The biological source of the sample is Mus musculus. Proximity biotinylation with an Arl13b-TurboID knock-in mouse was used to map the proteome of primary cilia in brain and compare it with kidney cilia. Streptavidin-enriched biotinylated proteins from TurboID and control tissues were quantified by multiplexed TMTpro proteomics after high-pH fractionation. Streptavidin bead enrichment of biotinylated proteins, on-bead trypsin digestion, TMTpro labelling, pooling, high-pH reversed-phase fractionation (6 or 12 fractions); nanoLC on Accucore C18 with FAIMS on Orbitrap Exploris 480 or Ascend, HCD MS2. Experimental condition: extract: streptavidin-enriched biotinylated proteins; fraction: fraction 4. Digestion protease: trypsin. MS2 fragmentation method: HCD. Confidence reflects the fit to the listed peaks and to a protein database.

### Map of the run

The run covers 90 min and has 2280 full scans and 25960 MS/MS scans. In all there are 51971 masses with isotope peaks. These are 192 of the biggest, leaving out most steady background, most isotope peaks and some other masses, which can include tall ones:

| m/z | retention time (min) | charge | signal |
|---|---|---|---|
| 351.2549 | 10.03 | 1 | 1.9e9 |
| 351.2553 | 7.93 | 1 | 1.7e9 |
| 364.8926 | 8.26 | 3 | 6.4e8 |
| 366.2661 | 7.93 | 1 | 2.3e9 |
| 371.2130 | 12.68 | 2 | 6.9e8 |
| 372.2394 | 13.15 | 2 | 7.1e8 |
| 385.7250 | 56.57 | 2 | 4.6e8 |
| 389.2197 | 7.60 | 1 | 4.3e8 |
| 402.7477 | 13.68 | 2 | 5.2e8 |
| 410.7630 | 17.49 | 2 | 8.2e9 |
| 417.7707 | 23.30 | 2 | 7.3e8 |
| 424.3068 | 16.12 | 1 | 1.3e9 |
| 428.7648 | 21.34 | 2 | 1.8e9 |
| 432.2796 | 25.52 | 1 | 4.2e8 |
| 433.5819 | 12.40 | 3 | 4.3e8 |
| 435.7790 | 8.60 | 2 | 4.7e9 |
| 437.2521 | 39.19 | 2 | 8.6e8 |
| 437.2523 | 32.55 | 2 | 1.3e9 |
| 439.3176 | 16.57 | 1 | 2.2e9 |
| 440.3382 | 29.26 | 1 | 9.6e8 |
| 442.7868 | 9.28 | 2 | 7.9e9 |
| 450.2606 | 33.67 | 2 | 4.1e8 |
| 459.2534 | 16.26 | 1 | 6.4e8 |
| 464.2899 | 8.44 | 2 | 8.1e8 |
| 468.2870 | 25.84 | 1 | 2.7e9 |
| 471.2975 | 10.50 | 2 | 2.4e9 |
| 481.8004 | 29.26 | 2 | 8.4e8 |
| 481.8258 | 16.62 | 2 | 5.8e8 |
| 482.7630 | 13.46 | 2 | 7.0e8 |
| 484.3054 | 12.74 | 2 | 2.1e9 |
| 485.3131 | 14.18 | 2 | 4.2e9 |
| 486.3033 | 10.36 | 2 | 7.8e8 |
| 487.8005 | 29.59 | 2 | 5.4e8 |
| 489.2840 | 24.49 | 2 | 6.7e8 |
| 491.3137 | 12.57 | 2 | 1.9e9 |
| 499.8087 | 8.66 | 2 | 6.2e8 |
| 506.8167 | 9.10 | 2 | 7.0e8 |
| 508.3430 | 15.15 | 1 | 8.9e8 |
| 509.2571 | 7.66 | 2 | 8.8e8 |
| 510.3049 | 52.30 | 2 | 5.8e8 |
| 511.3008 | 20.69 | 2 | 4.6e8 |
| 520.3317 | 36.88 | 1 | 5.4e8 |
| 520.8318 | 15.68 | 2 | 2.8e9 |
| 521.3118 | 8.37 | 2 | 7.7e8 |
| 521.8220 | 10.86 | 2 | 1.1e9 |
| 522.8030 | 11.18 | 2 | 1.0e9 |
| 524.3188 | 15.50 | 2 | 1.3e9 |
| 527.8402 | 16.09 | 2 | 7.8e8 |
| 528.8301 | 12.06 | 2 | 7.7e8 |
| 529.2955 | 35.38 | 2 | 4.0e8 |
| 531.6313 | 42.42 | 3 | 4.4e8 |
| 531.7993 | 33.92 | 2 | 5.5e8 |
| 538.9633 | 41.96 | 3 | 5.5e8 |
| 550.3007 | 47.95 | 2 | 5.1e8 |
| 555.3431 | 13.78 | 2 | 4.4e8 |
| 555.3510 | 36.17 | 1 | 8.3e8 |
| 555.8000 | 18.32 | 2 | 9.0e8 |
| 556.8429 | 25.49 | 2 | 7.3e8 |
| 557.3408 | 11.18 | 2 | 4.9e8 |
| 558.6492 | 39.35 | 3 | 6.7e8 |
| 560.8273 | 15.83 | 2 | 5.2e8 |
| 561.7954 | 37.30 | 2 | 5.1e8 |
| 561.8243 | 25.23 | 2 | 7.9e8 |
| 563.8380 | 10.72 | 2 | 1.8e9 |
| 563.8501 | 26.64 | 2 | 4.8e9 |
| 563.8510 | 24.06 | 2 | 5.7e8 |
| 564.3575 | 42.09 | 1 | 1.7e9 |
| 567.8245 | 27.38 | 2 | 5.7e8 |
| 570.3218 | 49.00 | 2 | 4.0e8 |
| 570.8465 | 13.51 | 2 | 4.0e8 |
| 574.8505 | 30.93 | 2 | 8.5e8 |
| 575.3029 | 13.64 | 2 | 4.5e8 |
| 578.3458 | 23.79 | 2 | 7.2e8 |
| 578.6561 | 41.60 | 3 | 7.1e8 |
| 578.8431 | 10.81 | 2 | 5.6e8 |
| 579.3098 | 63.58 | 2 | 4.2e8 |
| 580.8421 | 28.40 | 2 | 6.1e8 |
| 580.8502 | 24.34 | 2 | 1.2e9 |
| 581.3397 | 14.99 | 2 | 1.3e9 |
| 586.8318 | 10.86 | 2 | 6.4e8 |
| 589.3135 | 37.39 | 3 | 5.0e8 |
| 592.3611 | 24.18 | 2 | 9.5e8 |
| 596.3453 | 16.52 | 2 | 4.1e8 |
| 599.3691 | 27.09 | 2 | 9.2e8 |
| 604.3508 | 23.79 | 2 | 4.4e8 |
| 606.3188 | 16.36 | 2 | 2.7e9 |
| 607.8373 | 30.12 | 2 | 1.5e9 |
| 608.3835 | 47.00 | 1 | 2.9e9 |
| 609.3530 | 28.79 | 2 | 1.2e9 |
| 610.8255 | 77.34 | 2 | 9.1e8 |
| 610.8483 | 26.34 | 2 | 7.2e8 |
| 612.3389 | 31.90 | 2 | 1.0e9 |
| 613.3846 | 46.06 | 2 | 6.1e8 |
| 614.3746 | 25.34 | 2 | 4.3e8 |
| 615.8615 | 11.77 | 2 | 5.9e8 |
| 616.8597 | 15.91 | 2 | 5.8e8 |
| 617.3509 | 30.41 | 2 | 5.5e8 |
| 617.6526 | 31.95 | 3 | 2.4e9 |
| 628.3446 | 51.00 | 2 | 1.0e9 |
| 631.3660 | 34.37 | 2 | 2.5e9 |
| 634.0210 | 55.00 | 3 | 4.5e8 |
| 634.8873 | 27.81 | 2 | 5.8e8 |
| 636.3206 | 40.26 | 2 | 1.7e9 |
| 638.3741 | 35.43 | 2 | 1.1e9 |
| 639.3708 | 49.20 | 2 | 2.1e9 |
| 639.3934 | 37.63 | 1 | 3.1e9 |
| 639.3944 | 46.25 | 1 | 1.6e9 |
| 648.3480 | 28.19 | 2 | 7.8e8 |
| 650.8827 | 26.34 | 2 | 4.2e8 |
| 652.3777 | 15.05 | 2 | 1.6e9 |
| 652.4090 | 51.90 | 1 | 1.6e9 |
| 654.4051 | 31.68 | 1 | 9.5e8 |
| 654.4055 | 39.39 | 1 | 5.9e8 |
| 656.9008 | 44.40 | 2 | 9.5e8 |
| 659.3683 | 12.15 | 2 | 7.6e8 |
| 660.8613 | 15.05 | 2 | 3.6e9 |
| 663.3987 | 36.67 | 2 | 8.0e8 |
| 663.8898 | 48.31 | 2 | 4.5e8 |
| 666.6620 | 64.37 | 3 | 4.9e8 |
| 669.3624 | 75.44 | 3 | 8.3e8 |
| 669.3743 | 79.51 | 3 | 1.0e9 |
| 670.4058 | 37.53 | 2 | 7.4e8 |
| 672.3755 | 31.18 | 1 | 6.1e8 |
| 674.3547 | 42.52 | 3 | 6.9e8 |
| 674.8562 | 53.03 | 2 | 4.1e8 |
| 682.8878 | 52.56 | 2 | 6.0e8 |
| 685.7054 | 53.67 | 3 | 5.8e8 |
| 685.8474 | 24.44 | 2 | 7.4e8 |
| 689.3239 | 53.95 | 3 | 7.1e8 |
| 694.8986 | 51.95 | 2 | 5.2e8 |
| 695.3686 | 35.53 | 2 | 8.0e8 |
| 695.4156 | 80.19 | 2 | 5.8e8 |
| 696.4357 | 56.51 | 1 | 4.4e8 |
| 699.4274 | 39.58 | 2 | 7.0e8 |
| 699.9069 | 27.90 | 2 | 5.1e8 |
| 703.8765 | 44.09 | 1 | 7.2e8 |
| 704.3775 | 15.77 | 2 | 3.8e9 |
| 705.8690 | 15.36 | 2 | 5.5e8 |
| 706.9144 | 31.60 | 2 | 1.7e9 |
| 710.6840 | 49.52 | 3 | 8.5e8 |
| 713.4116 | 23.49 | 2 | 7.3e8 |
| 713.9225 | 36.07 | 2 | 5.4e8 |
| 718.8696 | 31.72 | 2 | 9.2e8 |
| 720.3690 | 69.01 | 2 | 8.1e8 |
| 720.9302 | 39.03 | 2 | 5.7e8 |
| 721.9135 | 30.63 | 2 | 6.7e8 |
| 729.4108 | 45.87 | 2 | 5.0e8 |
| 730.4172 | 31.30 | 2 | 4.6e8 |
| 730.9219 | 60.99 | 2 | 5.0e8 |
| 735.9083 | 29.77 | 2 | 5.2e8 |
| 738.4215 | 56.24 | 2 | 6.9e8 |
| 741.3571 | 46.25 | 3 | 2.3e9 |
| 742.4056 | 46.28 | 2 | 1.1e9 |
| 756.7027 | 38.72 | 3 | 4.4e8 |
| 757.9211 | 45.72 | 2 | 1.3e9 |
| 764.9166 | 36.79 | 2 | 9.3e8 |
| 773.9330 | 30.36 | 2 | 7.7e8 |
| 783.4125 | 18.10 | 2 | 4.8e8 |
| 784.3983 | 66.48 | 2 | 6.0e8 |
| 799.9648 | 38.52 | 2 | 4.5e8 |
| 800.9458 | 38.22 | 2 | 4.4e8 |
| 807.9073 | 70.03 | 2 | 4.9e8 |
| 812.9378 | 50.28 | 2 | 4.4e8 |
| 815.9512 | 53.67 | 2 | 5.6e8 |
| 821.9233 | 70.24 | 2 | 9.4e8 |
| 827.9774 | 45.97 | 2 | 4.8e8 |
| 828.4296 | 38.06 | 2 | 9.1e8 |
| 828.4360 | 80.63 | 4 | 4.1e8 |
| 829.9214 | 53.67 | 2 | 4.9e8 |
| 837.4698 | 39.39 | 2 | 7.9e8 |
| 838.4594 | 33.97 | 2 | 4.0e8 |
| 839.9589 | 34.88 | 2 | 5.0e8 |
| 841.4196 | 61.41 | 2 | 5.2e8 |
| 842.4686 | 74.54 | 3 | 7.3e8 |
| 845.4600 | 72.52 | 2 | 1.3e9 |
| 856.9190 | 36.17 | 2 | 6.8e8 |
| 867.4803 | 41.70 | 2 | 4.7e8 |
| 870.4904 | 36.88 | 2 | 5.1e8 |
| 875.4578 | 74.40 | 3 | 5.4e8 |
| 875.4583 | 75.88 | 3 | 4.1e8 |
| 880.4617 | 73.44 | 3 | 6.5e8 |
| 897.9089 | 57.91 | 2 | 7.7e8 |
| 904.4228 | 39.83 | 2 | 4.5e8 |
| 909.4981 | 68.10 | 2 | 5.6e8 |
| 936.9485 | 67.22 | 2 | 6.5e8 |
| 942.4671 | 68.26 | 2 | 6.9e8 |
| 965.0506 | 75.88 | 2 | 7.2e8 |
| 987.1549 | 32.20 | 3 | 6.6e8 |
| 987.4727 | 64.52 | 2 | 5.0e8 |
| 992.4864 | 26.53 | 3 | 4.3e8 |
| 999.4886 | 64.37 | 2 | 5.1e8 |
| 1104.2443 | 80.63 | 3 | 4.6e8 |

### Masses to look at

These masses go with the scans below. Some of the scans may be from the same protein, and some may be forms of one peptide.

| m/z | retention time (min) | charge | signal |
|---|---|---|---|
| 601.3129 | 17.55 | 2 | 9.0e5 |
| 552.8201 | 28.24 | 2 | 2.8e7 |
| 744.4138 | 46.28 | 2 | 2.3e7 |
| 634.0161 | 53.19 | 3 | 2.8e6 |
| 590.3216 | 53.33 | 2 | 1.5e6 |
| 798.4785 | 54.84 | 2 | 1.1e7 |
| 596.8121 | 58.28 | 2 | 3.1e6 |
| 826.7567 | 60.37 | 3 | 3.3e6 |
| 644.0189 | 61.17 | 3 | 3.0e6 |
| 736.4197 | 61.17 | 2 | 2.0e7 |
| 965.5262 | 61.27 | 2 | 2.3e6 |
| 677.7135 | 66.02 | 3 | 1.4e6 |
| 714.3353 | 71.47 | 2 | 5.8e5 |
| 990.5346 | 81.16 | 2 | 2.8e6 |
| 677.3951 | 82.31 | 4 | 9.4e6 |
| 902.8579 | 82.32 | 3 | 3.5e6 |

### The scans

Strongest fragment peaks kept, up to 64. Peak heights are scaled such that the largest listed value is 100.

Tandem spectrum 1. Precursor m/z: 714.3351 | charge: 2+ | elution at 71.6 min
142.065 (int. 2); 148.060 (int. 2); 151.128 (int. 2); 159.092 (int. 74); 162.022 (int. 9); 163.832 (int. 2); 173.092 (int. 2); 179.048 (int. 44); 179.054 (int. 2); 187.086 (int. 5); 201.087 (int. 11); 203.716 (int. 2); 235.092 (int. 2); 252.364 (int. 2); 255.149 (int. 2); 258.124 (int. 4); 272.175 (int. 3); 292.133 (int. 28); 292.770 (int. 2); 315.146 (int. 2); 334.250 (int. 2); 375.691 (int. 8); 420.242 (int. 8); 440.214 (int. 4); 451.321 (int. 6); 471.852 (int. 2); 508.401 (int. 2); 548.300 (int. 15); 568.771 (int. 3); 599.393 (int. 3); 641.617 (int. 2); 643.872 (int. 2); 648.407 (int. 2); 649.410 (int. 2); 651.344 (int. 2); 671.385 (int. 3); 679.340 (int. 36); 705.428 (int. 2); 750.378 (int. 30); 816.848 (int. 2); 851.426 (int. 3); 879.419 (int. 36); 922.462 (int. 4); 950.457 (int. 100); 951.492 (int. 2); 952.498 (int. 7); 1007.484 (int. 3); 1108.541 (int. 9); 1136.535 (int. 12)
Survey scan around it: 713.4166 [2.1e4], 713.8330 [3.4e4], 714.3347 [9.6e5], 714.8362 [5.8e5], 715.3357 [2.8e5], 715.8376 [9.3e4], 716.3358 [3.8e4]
Top candidate: (+304.21)-DAGMAEAWLC(+57.02)
Probability correct: 0.99
Lower-ranked matches: -
Protein: Spectrin beta chain (Sptbn2, Q68FG2)
Assignments:
- y1+, 179.048
- y2+, 292.133
- b1+, 420.242
- b3+, 548.300
- b4+, 679.340
- b5+, 750.378
- b6+, 879.419
- b7+, 950.457
- b8+, 1136.535
- a4+, 651.344
- a6+, 851.426
- a7+, 922.462
- a8+, 1108.541
- internal-AE-CO, 173.092
- internal-AE, 201.087
- internal-AW, 258.124
- imm(W), 159.092

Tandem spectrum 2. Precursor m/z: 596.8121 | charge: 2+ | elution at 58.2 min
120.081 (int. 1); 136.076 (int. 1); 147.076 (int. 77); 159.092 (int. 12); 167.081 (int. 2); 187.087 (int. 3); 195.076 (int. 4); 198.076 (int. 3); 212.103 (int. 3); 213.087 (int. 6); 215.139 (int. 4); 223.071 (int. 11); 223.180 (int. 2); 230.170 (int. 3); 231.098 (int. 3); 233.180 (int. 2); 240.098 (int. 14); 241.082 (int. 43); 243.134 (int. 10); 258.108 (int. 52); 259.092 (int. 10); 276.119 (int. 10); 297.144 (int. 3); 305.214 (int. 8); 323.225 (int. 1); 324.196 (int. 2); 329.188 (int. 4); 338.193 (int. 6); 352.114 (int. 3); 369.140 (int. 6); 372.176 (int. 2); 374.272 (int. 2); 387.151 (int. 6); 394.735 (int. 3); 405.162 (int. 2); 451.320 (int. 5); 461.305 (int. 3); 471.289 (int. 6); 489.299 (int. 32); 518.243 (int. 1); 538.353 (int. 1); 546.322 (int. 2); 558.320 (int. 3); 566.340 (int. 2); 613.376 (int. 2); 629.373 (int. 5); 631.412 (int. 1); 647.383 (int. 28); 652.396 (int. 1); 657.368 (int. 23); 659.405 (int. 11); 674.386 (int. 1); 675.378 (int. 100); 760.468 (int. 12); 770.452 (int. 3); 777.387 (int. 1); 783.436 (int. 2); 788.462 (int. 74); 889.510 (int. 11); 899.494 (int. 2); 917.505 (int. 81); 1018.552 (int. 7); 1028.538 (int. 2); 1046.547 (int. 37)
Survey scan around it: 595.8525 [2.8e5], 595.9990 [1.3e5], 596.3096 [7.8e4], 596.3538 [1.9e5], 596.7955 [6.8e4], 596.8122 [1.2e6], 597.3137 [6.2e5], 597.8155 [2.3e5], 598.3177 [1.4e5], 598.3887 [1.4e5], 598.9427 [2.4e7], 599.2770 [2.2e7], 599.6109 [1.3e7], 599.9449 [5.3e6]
Top candidate: (+304.21)-PSWLEEQ
Probability correct: 0.98
Lower-ranked matches: -
Protein: Arfaptin-2 (Arfip2, Q8K221) (or a close relative)
Assignments:
- y1+, 147.076
- y2+, 276.119
- y3+, 405.162
- y4+, 518.243
- b2+, 489.299
- b3+, 675.378
- b4+, 788.462
- b5+, 917.505
- b6+, 1046.547
- y2-H2O+, 258.108
- y2-NH3+, 259.092
- y3-H2O+, 387.151
- b2-H2O+, 471.289
- b3-H2O+, 657.368
- b4-H2O+, 770.452
- b5-H2O+, 899.494
- b6-H2O+, 1028.538
- a1+, 374.272
- a2+, 461.305
- a3+, 647.383
- a4+, 760.468
- a5+, 889.510
- a6+, 1018.552
- internal-LE-CO, 215.139
- internal-LE, 243.134
- internal-LEE, 372.176
- imm(W), 159.092
- cleaved tag, 305.214

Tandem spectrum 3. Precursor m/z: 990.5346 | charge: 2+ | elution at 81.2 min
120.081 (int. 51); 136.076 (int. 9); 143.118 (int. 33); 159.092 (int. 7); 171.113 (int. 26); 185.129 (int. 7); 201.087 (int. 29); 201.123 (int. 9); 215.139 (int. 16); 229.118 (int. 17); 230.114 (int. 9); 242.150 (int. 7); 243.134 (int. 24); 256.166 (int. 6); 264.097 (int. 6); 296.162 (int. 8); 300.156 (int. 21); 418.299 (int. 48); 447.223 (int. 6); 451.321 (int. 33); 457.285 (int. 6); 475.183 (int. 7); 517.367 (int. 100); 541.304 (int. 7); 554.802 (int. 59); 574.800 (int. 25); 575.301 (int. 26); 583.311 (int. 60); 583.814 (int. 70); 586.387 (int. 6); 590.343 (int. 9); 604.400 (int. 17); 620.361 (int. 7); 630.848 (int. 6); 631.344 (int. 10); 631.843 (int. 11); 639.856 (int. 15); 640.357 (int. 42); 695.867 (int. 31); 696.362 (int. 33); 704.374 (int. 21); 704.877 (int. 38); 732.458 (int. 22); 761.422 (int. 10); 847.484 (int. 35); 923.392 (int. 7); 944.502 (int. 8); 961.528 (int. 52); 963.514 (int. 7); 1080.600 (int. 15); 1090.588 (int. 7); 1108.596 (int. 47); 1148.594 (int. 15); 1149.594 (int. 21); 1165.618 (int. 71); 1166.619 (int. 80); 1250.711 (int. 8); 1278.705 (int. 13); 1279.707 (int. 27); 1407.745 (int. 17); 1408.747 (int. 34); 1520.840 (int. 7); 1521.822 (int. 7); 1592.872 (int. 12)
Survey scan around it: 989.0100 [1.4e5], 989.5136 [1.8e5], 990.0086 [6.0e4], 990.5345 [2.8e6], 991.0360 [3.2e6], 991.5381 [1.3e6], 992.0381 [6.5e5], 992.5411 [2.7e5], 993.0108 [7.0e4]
Top candidate: (+304.21)-LVSQDNFGLELAAVEA
Probability correct: 0.99
Lower-ranked matches: -
Protein: Spectrin beta chain (Sptbn2, Q68FG2)
Assignments:
- b1+, 418.299
- b2+, 517.367
- b3+, 604.400
- b4+, 732.458
- b5+, 847.484
- b6+, 961.528
- b7+, 1108.596
- b8+, 1165.618
- b9+, 1278.705
- b10+, 1407.745
- b11+, 1520.840
- y2-H2O+, 201.087
- y3-H2O+, 300.156
- b3-H2O+, 586.387
- b6-NH3+, 944.502
- b7-H2O+, 1090.588
- b8-NH3+, 1148.594
- a7+, 1080.600
- a9+, 1250.711
- internal-AAV, 242.150
- internal-LAA, 256.166
- internal-FGLE, 447.223
- imm(F), 120.081
- b8-NH3+ 13C, 1149.594
- b8+ 13C, 1166.619

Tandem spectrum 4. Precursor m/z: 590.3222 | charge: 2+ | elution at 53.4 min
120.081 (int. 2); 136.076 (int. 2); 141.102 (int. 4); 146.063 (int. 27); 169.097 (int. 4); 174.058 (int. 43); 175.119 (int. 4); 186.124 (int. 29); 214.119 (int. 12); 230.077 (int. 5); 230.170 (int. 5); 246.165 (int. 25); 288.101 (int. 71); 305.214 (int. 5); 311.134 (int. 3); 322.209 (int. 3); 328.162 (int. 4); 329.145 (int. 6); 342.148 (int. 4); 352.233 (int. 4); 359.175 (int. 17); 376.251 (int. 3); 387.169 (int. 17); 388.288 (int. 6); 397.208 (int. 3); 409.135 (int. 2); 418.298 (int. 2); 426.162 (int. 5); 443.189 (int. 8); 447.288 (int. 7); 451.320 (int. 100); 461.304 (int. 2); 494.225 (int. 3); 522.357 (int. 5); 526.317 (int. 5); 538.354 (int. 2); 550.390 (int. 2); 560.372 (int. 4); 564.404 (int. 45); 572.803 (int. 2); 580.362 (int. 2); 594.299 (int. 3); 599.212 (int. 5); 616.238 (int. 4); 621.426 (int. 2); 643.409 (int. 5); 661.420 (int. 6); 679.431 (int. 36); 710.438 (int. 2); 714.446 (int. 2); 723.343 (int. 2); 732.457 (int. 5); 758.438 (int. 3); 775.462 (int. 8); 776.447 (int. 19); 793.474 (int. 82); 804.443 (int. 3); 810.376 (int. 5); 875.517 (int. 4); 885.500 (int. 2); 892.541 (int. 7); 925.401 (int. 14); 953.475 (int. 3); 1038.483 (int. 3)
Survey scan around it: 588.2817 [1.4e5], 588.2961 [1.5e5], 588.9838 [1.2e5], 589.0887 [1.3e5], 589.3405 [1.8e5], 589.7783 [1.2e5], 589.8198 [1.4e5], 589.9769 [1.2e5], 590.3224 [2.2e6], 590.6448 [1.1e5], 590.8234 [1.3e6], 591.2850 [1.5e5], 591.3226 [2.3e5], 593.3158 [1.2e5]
Top candidate: (+42.01)-MNVNDLK(+304.21)
Probability correct: 0.99
Lower-ranked matches: -
Protein: UDP-N-acetylhexosamine pyrophosphorylase (Uap1, Q3TAD4)
Assignments:
- y1+, 451.320
- y2+, 564.404
- y3+, 679.431
- y4+, 793.474
- y5+, 892.541
- b1+, 174.058
- b2+, 288.101
- b3+, 387.169
- b5+, 616.238
- y3-H2O+, 661.420
- y4-H2O+, 775.462
- y4-NH3+, 776.447
- y5-NH3+, 875.517
- b5-NH3+, 599.212
- a1+, 146.063
- a3+, 359.175
- internal-NV-CO, 186.124
- internal-NV, 214.119
- internal-ND, 230.077
- internal-NVN, 328.162
- internal-VND, 329.145
- internal-NVND, 443.189
- cleaved tag, 305.214

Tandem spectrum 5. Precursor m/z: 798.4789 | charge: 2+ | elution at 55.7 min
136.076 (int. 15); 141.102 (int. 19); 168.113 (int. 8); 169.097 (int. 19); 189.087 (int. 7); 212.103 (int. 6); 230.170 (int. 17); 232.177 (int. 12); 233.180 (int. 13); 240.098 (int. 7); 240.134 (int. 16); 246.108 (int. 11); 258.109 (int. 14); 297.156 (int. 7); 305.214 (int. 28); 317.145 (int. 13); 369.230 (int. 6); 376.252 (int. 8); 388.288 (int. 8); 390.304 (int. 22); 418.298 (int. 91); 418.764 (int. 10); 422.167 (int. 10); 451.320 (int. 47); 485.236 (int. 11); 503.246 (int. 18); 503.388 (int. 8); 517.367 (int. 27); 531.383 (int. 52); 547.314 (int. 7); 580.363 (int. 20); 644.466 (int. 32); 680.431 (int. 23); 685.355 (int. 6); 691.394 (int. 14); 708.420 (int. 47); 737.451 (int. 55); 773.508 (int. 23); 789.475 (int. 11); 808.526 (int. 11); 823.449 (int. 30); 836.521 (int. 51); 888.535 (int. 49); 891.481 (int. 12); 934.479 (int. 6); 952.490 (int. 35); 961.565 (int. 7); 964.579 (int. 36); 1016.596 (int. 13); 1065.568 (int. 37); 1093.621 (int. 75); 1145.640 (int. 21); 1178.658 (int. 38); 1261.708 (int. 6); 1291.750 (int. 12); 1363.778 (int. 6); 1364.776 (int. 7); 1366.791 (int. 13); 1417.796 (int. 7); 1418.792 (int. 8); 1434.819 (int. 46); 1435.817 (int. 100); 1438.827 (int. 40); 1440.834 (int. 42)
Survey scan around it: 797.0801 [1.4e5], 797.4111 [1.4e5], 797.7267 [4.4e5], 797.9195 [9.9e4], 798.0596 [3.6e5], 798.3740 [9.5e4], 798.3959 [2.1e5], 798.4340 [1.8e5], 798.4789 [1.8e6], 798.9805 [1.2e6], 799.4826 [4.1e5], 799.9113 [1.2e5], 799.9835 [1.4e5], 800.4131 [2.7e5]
Top candidate: (+304.21)-IILEEENK(+304.21)
Probability correct: 0.40
Lower-ranked matches: (+304.21)-IILEENEK(+304.21), 0.25
Protein: UDP-N-acetylhexosamine pyrophosphorylase (Uap1, Q3TAD4), if the peptide is right
Assignments under the best match:
- y1+, 451.320
- y4+, 823.449
- y5+, 952.490
- y6+, 1065.568
- y7+, 1178.658
- b1+, 418.298
- b2+, 531.383
- b3+, 644.466
- b4+, 773.508
- b7+, 1145.640
- y5-H2O+, 934.479
- a1+, 390.304
- a2+, 503.388
- prec-H2O++, 789.475
- cleaved tag, 305.214

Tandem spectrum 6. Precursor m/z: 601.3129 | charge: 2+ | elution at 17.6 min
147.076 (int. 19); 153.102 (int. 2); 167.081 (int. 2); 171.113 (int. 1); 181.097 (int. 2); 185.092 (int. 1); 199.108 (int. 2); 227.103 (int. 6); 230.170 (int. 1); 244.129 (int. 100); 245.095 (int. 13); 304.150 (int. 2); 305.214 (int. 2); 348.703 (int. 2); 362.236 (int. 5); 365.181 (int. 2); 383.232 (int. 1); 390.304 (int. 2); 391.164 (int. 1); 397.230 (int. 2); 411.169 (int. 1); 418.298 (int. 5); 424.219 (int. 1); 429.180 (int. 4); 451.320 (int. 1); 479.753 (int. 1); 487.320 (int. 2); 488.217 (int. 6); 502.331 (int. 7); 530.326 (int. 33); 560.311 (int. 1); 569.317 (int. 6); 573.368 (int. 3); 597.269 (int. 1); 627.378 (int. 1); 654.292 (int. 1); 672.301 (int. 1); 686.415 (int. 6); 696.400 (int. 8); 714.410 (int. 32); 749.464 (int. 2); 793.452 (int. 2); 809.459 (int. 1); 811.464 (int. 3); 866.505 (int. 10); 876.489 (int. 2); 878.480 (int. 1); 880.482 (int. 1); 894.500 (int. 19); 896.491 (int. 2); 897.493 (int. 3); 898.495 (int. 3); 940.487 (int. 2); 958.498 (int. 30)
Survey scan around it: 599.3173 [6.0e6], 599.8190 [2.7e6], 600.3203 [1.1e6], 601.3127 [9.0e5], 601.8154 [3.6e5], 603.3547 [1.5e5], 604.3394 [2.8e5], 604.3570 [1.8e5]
Top candidate: (+304.21)-GPAPSPM(+15.99)PQ
Probability correct: 0.99
Lower-ranked matches: -
Protein: Spectrin beta chain (Sptbn2, Q68FG2)
Assignments:
- y1+, 147.076
- y2+, 244.129
- y3+, 391.164
- y4+, 488.217
- y6+, 672.301
- b1+, 362.236
- b3+, 530.326
- b4+, 627.378
- b5+, 714.410
- b6+, 811.464
- b7+, 958.498
- y2-NH3+, 227.103
- y4-CH4SO+, 424.219
- y6-H2O+, 654.292
- b5-H2O+, 696.400
- b6-H2O+, 793.452
- b7-CH4SO+, 894.500
- b7-H2O+, 940.487
- a3+, 502.331
- a5+, 686.415
- prec-CH4SO++, 569.317
- internal-PS-H2O, 167.081
- internal-PS, 185.092
- internal-PM(+15.99), 245.095
- internal-PSPM(+15.99), 429.180
- internal-PAPSPM(+15.99), 597.269
- cleaved tag, 305.214

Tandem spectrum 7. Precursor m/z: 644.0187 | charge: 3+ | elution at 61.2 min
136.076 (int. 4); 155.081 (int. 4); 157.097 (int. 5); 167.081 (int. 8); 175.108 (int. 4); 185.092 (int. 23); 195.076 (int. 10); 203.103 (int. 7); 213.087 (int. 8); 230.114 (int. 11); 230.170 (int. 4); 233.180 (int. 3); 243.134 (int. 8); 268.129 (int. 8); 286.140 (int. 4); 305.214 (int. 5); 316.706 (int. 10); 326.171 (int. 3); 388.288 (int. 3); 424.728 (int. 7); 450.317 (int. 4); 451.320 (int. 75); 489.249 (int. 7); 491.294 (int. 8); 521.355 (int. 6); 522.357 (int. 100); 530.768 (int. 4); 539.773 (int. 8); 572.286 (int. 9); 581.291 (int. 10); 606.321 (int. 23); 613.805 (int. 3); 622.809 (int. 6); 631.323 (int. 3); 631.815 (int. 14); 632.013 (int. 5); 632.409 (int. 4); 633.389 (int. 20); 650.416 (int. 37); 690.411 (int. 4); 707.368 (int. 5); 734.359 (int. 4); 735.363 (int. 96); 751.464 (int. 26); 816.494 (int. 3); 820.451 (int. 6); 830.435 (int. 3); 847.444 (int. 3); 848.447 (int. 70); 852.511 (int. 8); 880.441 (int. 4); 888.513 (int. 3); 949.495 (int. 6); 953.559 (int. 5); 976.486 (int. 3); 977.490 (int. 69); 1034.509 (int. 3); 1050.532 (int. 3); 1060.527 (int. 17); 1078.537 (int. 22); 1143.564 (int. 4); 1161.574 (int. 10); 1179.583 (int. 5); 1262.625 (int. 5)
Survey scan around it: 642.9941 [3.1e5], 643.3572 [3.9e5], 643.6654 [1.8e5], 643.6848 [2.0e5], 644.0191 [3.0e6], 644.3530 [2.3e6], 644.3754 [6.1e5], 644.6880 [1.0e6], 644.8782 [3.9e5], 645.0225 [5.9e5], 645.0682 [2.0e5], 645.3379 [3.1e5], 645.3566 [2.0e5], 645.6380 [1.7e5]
Top candidate: (+304.21)-WDELETTTQAK(+304.21)
Probability correct: 0.99
Lower-ranked matches: -
Protein: Spectrin beta chain (Sptbn2, Q68FG2)
Assignments:
- y1+, 451.320
- y2+, 522.357
- y3+, 650.416
- y4+, 751.464
- y5+, 852.511
- y6+, 953.559
- b1+, 491.294
- b2+, 606.321
- b3+, 735.363
- b4+, 848.447
- b5+, 977.490
- b6+, 1078.537
- b7+, 1179.583
- y3-H2O+, 632.409
- y3-NH3+, 633.389
- b4-H2O+, 830.435
- b6-H2O+, 1060.527
- b7-H2O+, 1161.574
- b8-H2O+, 1262.625
- a3+, 707.368
- a4+, 820.451
- a5+, 949.495
- internal-TT-CO, 175.108
- internal-TT-H2O, 185.092
- internal-TT, 203.103
- internal-TQ, 230.114
- internal-EL, 243.134
- cleaved tag, 305.214

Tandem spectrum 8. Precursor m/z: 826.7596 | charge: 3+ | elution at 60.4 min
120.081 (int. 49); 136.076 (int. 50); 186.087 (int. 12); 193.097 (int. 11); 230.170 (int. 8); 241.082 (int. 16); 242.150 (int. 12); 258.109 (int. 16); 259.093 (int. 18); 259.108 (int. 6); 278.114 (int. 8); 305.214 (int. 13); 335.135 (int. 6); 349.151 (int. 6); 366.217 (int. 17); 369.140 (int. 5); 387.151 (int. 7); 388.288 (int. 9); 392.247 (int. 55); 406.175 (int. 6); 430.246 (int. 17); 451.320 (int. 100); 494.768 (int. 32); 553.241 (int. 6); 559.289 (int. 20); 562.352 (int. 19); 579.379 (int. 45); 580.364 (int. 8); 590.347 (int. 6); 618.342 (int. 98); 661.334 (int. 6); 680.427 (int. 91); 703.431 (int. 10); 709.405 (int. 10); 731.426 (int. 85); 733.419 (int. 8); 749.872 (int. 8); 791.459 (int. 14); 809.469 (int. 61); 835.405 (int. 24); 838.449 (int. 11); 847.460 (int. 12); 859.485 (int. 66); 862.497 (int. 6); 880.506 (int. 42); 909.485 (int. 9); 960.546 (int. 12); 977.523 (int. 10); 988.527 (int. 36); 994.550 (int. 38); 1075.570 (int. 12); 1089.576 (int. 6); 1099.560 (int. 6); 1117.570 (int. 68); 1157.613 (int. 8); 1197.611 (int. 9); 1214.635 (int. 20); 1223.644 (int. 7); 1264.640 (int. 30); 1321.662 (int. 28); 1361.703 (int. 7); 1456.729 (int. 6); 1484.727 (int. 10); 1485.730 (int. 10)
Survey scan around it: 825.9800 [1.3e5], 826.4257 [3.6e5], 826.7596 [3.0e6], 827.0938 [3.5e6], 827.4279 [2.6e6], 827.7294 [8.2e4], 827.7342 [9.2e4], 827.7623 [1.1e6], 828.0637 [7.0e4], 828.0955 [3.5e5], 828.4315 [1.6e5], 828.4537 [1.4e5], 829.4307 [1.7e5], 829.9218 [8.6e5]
Top candidate: (+304.21)-SPELQEEFGYNAETQK(+304.21)
Probability correct: 0.99
Lower-ranked matches: -
Protein: Arfaptin-2 (Arfip2, Q8K221)
Assignments:
- y1+, 451.320
- y2+, 579.379
- y3+, 680.427
- y4+, 809.469
- y5+, 880.506
- y6+, 994.550
- y7+, 1157.613
- y8+, 1214.635
- y9+, 1361.703
- b1+, 392.247
- b3+, 618.342
- b4+, 731.426
- b5+, 859.485
- b6+, 988.527
- b7+, 1117.570
- b8+, 1264.640
- b9+, 1321.662
- b10+, 1484.727
- y2-NH3+, 562.352
- y4-H2O+, 791.459
- y5-H2O+, 862.497
- y6-NH3+, 977.523
- y8-NH3+, 1197.611
- b7-H2O+, 1099.560
- a3+, 590.347
- a4+, 703.431
- a7+, 1089.576
- a10+, 1456.729
- internal-NA, 186.087
- internal-EE-H2O, 241.082
- internal-LQ, 242.150
- internal-QE, 258.109
- internal-EE, 259.093
- internal-YN, 278.114
- internal-GYN, 335.135
- internal-YNA, 349.151
- internal-QEE-H2O, 369.140
- internal-QEE, 387.151
- internal-GYNA, 406.175
- imm(F), 120.081
- imm(Y), 136.076
- cleaved tag, 305.214
- b10+ 13C, 1485.730

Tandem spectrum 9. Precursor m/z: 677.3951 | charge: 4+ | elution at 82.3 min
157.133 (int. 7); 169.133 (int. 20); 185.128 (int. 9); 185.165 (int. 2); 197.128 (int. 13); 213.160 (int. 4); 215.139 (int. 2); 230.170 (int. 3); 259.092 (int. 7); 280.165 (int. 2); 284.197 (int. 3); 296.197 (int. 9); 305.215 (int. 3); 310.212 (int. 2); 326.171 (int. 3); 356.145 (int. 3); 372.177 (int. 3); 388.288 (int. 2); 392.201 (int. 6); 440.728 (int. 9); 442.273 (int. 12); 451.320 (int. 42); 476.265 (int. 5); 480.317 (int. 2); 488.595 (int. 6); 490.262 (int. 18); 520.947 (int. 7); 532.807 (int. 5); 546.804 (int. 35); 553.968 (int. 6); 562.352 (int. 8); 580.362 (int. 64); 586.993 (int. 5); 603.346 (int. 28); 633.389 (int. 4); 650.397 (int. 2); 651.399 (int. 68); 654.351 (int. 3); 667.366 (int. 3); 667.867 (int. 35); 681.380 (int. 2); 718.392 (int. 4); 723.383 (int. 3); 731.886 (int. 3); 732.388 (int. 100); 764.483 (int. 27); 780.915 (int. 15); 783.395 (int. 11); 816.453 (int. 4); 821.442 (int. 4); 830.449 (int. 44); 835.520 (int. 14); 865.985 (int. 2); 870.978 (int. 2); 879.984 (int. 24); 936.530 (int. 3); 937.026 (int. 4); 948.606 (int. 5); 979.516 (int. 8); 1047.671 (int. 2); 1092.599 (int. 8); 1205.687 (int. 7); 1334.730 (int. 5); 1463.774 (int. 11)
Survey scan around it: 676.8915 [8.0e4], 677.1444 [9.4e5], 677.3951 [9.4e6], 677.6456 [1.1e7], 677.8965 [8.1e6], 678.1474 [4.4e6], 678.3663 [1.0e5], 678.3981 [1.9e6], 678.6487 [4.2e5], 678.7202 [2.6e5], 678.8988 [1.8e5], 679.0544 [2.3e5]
Top candidate: (+304.21)-HPDEPVLLEEPVVLALAEK(+304.21)
Probability correct: 0.99
Lower-ranked matches: -
Protein: Aldo-keto reductase family 1 member A1 (Akr1a1, Q9JII6)
Assignments:
- y1+, 451.320
- y2+, 580.362
- y3+, 651.399
- y4+, 764.483
- y5+, 835.520
- y6+, 948.606
- y7+, 1047.671
- b1+, 442.273
- b3+, 654.351
- b4+, 783.395
- b4++, 392.201
- b5++, 440.728
- b6+, 979.516
- b6++, 490.262
- b7+, 1092.599
- b7++, 546.804
- b8+, 1205.687
- b8++, 603.346
- b9+, 1334.730
- b9++, 667.867
- b10+, 1463.774
- b10++, 732.388
- b11++, 780.915
- b12++, 830.449
- b13++, 879.984
- b14++, 936.530
- y2-H2O+, 562.352
- y3-H2O+, 633.389
- b10-H2O++, 723.383
- b12-H2O++, 821.442
- b13-H2O++, 870.978
- internal-LA-CO, 157.133
- internal-PV-CO, 169.133
- internal-LA, 185.128
- internal-VL-CO, 185.165
- internal-PV, 197.128
- internal-VL, 213.160
- internal-EE, 259.092
- internal-VLA, 284.197
- internal-PVV, 296.197
- internal-PVL, 310.212
- internal-EPV, 326.171
- internal-EEP, 356.145
- internal-LEE, 372.177
- internal-PVVLA, 480.317
- internal-PVLLEE, 681.380
- cleaved tag, 305.215
- b14++ 13C, 937.026

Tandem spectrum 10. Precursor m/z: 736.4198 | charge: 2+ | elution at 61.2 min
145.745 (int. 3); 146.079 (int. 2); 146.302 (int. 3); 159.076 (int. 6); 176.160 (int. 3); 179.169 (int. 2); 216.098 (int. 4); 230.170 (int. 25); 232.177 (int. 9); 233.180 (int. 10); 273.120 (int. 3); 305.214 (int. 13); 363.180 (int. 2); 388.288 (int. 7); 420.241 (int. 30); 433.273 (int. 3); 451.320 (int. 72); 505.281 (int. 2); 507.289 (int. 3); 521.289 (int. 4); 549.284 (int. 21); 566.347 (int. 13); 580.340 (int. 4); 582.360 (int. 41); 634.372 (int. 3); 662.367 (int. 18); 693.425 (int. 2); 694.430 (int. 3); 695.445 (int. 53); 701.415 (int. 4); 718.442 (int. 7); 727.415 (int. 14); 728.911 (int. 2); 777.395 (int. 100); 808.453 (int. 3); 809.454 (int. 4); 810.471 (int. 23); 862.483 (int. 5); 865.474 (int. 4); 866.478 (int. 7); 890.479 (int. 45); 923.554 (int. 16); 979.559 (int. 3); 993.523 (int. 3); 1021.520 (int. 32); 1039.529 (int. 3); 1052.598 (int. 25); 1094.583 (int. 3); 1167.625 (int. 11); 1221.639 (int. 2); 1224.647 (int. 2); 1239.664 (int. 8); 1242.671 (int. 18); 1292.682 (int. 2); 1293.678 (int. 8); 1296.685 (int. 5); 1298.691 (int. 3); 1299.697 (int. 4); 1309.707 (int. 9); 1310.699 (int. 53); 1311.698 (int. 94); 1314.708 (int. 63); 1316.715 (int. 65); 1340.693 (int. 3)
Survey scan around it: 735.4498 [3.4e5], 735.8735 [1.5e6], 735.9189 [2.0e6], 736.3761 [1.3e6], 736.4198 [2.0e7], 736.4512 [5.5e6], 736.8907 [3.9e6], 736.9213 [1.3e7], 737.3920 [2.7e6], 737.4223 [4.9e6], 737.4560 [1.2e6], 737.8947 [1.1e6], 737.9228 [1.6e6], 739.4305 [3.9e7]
Top candidate: (+304.21)-DELDIMK(+304.21)
Probability correct: 0.99
Lower-ranked matches: -
Protein: Trafficking protein particle complex subunit 6B (Trappc6b, Q9D289)
Assignments:
- y1+, 451.320
- y2+, 582.360
- y3+, 695.445
- y4+, 810.471
- y5+, 923.554
- y6+, 1052.598
- b1+, 420.241
- b2+, 549.284
- b3+, 662.367
- b4+, 777.395
- b5+, 890.479
- b6+, 1021.520
- a2+, 521.289
- a3+, 634.372
- a5+, 862.483
- a6+, 993.523
- prec-H2O++, 727.415
- cleaved tag, 305.214

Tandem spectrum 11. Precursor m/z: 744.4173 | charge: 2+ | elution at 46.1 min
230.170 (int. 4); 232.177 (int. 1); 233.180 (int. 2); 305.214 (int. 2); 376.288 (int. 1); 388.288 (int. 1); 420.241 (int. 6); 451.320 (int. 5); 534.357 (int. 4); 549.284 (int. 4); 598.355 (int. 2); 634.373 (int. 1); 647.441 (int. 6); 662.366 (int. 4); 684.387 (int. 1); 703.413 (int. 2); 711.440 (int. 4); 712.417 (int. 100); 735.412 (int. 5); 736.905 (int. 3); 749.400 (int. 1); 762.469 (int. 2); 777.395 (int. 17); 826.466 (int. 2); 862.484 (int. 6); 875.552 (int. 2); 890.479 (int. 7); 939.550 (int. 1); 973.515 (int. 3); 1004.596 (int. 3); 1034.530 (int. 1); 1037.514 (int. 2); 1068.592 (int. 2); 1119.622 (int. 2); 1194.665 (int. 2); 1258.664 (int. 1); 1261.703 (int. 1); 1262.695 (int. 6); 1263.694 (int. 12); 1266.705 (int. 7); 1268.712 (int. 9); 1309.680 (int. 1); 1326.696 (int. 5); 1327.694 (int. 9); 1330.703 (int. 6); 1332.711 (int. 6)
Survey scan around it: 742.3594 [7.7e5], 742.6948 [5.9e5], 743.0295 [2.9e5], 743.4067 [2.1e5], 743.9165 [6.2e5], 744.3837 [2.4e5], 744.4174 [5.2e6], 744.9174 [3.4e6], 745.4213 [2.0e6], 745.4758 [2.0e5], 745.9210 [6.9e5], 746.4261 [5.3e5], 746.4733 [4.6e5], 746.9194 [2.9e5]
Compared with scan 10, the neutral mass is about 15.99 Da heavier. Shared peaks include that scan's b1+, b2+, b3+, b4+, b5+ and y1+. Moved by the same mass: scan 10's b6+ to 1037.514, y2+ to 598.355, y3+ to 711.440, y4+ to 826.466, y5+ to 939.550.
Top candidate: (+304.21)-DELDIM(+15.99)K(+304.21)
Probability correct: 0.99
Lower-ranked matches: -
Protein: Trafficking protein particle complex subunit 6B (Trappc6b, Q9D289)
Assignments:
- y1+, 451.320
- y2+, 598.355
- y3+, 711.440
- y4+, 826.466
- y5+, 939.550
- y6+, 1068.592
- b1+, 420.241
- b2+, 549.284
- b3+, 662.366
- b4+, 777.395
- b5+, 890.479
- b6+, 1037.514
- y2-CH4SO+, 534.357
- y3-CH4SO+, 647.441
- y4-CH4SO+, 762.469
- y5-CH4SO+, 875.552
- y6-CH4SO+, 1004.596
- b6-CH4SO+, 973.515
- a3+, 634.373
- a4+, 749.400
- a5+, 862.484
- prec-CH4SO++, 712.417
- prec-H2O++, 735.412
- cleaved tag, 305.214

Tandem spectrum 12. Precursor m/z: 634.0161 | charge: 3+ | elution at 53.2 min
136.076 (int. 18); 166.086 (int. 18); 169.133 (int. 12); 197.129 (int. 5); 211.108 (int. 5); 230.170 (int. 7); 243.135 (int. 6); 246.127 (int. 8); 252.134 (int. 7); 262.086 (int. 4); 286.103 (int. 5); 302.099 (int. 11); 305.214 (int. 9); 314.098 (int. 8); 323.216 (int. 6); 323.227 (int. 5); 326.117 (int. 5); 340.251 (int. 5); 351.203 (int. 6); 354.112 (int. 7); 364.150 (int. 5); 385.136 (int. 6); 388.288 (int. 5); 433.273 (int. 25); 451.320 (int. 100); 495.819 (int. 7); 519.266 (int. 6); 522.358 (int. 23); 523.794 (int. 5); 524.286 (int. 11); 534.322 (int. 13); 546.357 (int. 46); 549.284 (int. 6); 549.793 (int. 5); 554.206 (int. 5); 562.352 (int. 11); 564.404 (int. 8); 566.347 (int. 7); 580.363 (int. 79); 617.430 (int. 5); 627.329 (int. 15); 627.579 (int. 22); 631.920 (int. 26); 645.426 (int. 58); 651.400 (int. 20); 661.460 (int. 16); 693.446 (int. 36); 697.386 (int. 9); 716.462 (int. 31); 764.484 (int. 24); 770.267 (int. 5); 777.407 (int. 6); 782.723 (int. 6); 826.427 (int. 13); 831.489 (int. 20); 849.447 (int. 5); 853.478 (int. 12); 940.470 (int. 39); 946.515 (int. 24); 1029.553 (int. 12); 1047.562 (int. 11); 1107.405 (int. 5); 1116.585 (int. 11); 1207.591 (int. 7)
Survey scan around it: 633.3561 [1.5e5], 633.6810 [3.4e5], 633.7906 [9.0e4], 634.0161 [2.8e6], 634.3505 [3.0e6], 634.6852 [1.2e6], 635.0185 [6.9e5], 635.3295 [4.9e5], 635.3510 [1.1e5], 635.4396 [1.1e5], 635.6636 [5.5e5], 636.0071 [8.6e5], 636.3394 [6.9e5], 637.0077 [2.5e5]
Top candidate: (+304.21)-QLVADDTC(+57.02)LEK(+304.21)
Probability correct: 0.99
Lower-ranked matches: -
Protein: Integrator complex assembly factor BRAT1 (Brat1, Q8C3R1)
Assignments:
- y1+, 451.320
- y2+, 580.363
- y3+, 693.446
- y4+, 853.478
- b1+, 433.273
- b2+, 546.357
- b3+, 645.426
- b4+, 716.462
- b5+, 831.489
- b6+, 946.515
- b7+, 1047.562
- b8+, 1207.591
- y2-H2O+, 562.352
- b7-H2O+, 1029.553
- a3+, 617.430
- internal-LE, 243.135
- internal-TC(+57.02), 262.086
- internal-ADD, 302.099
- cleaved tag, 305.214

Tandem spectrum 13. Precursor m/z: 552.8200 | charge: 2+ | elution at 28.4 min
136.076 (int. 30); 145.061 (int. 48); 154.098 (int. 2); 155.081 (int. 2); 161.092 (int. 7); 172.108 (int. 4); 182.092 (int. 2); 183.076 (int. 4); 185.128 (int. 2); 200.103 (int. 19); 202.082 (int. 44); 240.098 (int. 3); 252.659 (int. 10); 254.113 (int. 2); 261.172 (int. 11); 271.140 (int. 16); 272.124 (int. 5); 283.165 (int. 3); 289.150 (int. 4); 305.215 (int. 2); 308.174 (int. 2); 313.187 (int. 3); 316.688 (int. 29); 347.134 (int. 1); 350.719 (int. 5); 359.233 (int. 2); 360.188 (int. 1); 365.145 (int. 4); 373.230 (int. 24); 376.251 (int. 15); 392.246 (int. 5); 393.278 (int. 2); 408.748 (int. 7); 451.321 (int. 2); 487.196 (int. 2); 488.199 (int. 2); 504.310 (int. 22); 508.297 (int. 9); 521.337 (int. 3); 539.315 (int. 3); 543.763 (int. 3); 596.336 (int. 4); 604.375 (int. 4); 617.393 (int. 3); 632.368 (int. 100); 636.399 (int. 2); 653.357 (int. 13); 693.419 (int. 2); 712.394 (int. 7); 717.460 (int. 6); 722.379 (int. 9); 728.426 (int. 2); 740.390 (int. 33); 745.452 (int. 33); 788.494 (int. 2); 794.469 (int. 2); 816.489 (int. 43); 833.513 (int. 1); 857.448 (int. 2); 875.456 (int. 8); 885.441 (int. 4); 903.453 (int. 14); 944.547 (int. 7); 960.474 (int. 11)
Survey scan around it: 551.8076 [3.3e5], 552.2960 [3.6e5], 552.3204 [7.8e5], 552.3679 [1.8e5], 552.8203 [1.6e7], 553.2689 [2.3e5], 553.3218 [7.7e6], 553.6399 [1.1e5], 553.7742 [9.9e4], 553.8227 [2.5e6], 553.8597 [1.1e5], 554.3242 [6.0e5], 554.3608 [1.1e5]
Top candidate: (+304.21)-AQQLAQAA
Probability correct: 0.99
Lower-ranked matches: -
Protein: Spectrin beta chain (Sptbn2, Q68FG2)
Assignments:
- y2+, 161.092
- y3+, 289.150
- y4+, 360.188
- b1+, 376.251
- b2+, 504.310
- b3+, 632.368
- b4+, 745.452
- b5+, 816.489
- b6+, 944.547
- y3-H2O+, 271.140
- y3-NH3+, 272.124
- b4-NH3+, 728.426
- a3+, 604.375
- a4+, 717.460
- a5+, 788.494
- internal-QLA, 313.187
- cleaved tag, 305.215

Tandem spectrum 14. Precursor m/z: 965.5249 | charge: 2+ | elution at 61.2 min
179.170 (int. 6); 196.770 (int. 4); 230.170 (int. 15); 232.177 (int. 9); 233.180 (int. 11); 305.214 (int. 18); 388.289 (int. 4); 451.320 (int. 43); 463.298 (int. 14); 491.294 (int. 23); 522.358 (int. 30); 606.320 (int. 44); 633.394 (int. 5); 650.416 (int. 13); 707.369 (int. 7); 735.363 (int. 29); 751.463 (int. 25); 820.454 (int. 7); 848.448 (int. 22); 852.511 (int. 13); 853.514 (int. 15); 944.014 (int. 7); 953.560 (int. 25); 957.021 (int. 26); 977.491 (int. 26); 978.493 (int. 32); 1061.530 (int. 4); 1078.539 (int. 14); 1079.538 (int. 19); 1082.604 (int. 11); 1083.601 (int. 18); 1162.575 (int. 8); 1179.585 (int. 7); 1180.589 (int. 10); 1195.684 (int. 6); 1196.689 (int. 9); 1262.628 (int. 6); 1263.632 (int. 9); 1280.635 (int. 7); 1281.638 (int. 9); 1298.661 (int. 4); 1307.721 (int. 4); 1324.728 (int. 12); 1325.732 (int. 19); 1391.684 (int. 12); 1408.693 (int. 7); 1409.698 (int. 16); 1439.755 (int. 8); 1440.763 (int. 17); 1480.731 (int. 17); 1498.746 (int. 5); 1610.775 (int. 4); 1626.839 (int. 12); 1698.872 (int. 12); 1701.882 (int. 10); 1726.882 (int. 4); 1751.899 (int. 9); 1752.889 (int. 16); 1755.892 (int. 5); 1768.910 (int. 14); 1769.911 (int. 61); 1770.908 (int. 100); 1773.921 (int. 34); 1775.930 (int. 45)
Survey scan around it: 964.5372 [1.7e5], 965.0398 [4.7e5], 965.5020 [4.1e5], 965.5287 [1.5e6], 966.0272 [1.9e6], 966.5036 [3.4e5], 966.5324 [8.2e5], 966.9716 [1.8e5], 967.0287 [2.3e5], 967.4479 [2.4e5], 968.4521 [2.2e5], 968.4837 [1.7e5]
Same neutral mass as scan 7, at another charge and at about the same time. Recurring here: scan 7's b6+, b7+, y1+, y2+, y3+, y4+, y5+ and y6+.
Top candidate: (+304.21)-WDELETTTQAK(+304.21)
Probability correct: 0.99
Lower-ranked matches: -
Protein: Spectrin beta chain (Sptbn2, Q68FG2)
Assignments:
- y1+, 451.320
- y2+, 522.358
- y3+, 650.416
- y4+, 751.463
- y5+, 852.511
- y6+, 953.560
- y7+, 1082.604
- y8+, 1195.684
- y9+, 1324.728
- y10+, 1439.755
- b1+, 491.294
- b2+, 606.320
- b3+, 735.363
- b4+, 848.448
- b5+, 977.491
- b6+, 1078.539
- b7+, 1179.585
- b8+, 1280.635
- b9+, 1408.693
- y3-NH3+, 633.394
- b8-H2O+, 1262.628
- a1+, 463.298
- a3+, 707.369
- a4+, 820.454
- cleaved tag, 305.214
- b6+ 13C, 1079.538
- y8+ 13C, 1196.689
- b8-H2O+ 13C, 1263.632
- b8+ 13C, 1281.638

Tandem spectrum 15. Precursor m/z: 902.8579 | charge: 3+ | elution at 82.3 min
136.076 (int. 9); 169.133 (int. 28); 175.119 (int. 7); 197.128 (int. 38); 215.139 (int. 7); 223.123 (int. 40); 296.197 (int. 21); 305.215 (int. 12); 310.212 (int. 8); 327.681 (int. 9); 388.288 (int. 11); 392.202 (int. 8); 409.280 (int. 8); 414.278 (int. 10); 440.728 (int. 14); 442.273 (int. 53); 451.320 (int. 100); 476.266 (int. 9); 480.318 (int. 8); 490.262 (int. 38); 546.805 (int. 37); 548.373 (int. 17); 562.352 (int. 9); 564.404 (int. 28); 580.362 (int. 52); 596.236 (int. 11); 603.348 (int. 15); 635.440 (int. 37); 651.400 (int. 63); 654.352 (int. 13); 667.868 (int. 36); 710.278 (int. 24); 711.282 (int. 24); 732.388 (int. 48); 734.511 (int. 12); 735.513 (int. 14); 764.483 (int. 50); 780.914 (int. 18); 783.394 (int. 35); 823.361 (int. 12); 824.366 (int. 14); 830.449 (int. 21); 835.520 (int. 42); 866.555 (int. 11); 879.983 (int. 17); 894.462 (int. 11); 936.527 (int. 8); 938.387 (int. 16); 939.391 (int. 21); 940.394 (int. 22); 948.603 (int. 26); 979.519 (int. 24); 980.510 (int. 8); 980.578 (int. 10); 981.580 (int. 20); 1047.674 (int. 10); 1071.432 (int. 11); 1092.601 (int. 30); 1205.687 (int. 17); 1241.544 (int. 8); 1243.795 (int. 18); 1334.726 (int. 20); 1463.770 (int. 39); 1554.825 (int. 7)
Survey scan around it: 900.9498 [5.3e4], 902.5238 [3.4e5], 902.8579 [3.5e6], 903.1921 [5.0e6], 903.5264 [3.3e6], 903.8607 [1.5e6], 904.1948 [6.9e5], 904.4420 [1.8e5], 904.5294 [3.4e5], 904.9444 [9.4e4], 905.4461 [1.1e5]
Same neutral mass as scan 9, in a different charge state and at about the same time. The peaks in common include that scan's b14++, y1+, y2+, y3+, y4+, y5+, y6+ and y7+.
Top candidate: (+304.21)-HPDEPVLLEEPVVLALAEK(+304.21)
Probability correct: 0.99
Lower-ranked matches: -
Protein: Aldo-keto reductase family 1 member A1 (Akr1a1, Q9JII6)
Assignments:
- y1+, 451.320
- y2+, 580.362
- y3+, 651.400
- y4+, 764.483
- y5+, 835.520
- y6+, 948.603
- y7+, 1047.674
- y9+, 1243.795
- b1+, 442.273
- b3+, 654.352
- b3++, 327.681
- b4+, 783.394
- b4++, 392.202
- b5++, 440.728
- b6+, 979.519
- b6++, 490.262
- b7+, 1092.601
- b7++, 546.805
- b8+, 1205.687
- b8++, 603.348
- b9+, 1334.726
- b9++, 667.868
- b10+, 1463.770
- b10++, 732.388
- b11++, 780.914
- b12++, 830.449
- b13++, 879.983
- b14++, 936.527
- y2-H2O+, 562.352
- a1+, 414.278
- internal-PV-CO, 169.133
- internal-PV, 197.128
- internal-PVV, 296.197
- internal-PVL, 310.212
- internal-PVVL, 409.280
- internal-PVVLA, 480.318
- cleaved tag, 305.215

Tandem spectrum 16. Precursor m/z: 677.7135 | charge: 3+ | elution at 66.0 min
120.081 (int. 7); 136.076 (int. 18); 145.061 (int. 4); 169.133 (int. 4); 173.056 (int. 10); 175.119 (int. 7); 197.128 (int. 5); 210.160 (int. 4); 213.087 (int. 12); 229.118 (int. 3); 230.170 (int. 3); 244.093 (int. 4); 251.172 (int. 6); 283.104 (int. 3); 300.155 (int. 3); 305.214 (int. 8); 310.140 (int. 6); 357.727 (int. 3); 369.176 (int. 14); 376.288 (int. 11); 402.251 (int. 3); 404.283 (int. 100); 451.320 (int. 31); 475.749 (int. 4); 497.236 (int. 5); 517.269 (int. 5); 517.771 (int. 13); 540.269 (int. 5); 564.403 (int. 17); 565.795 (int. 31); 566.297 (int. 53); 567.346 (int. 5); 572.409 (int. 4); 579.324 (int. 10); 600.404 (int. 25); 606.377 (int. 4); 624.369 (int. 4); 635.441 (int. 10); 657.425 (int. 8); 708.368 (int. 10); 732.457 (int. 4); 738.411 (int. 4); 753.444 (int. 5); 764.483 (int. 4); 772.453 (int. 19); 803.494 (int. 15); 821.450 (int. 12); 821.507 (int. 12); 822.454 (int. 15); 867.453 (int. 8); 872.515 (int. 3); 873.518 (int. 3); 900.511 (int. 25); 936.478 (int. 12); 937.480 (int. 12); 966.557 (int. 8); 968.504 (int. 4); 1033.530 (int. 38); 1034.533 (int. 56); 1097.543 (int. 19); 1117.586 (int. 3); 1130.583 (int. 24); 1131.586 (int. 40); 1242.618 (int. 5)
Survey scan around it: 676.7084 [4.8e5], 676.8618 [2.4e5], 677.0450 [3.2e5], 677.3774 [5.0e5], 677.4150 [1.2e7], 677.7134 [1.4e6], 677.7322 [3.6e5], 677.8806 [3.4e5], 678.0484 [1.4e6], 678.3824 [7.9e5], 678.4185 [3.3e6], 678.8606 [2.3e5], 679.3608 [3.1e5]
Top candidate: (+304.21)-VYGNETEIGEALK(+304.21)
Probability correct: 0.99
Lower-ranked matches: -
Protein: Aldo-keto reductase family 1 member A1 (Akr1a1, Q9JII6)
Assignments:
- y1+, 451.320
- y2+, 564.403
- y3+, 635.441
- y4+, 764.483
- y5+, 821.507
- b1+, 404.283
- b2+, 567.346
- b3+, 624.369
- b4+, 738.411
- b5+, 867.453
- b6+, 968.504
- b7+, 1097.543
- y5-H2O+, 803.494
- y5-H2O++, 402.251
- a1+, 376.288
- internal-EIG, 300.155
- imm(Y), 136.076
- cleaved tag, 305.214

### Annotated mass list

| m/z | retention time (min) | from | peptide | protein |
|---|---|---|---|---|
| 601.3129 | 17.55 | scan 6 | (+304.21)-GPAPSPM(+15.99)PQ | Sptbn2 |
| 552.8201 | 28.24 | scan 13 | (+304.21)-AQQLAQAA | Sptbn2 |
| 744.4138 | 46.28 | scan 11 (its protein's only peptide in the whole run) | (+304.21)-DELDIM(+15.99)K(+304.21) | Trappc6b (rests on one peptide) |
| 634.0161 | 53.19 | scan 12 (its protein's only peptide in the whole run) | (+304.21)-QLVADDTC(+57.02)LEK(+304.21) | Brat1 (rests on one peptide) |
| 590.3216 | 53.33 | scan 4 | (+42.01)-MNVNDLK(+304.21) | Uap1 |
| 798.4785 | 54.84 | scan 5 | (+304.21)-IILEEENK(+304.21) (only a guess) | Uap1, if the peptide is right |
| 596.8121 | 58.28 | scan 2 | (+304.21)-PSWLEEQ | Arfip2 (or a close relative) |
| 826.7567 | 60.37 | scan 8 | (+304.21)-SPELQEEFGYNAETQK(+304.21) | Arfip2 |
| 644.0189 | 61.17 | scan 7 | (+304.21)-WDELETTTQAK(+304.21) | Sptbn2 |
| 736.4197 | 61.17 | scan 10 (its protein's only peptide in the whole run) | (+304.21)-DELDIMK(+304.21) | Trappc6b (rests on one peptide) |
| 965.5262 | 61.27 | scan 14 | (+304.21)-WDELETTTQAK(+304.21) | Sptbn2 |
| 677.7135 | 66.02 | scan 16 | (+304.21)-VYGNETEIGEALK(+304.21) | Akr1a1 |
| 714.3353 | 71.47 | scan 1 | (+304.21)-DAGMAEAWLC(+57.02) | Sptbn2 |
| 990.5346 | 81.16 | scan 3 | (+304.21)-LVSQDNFGLELAAVEA | Sptbn2 |
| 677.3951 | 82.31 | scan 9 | (+304.21)-HPDEPVLLEEPVVLALAEK(+304.21) | Akr1a1 |
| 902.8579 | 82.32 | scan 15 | (+304.21)-HPDEPVLLEEPVVLALAEK(+304.21) | Akr1a1 |

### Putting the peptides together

- Scans 1, 3, 6, 7, 13 and 14: 5 peptides of Spectrin beta chain (Sptbn2, Q68FG2). These scans cover residues 447-462, 740-747, 1365-1375, 2021-2030 and 2188-2196 of its 2388 residues.
- Scans 2 and 8: 2 peptides of Arfaptin-2 (Arfip2, Q8K221). These scans cover residues 175-190 and 335-341 of its 341 residues. 1 of the peptides could also come from a close relative.
- Scans 9, 15 and 16: 2 peptides of Aldo-keto reductase family 1 member A1 (Akr1a1, Q9JII6). These scans cover residues 49-61 and 222-240 of its 325 residues.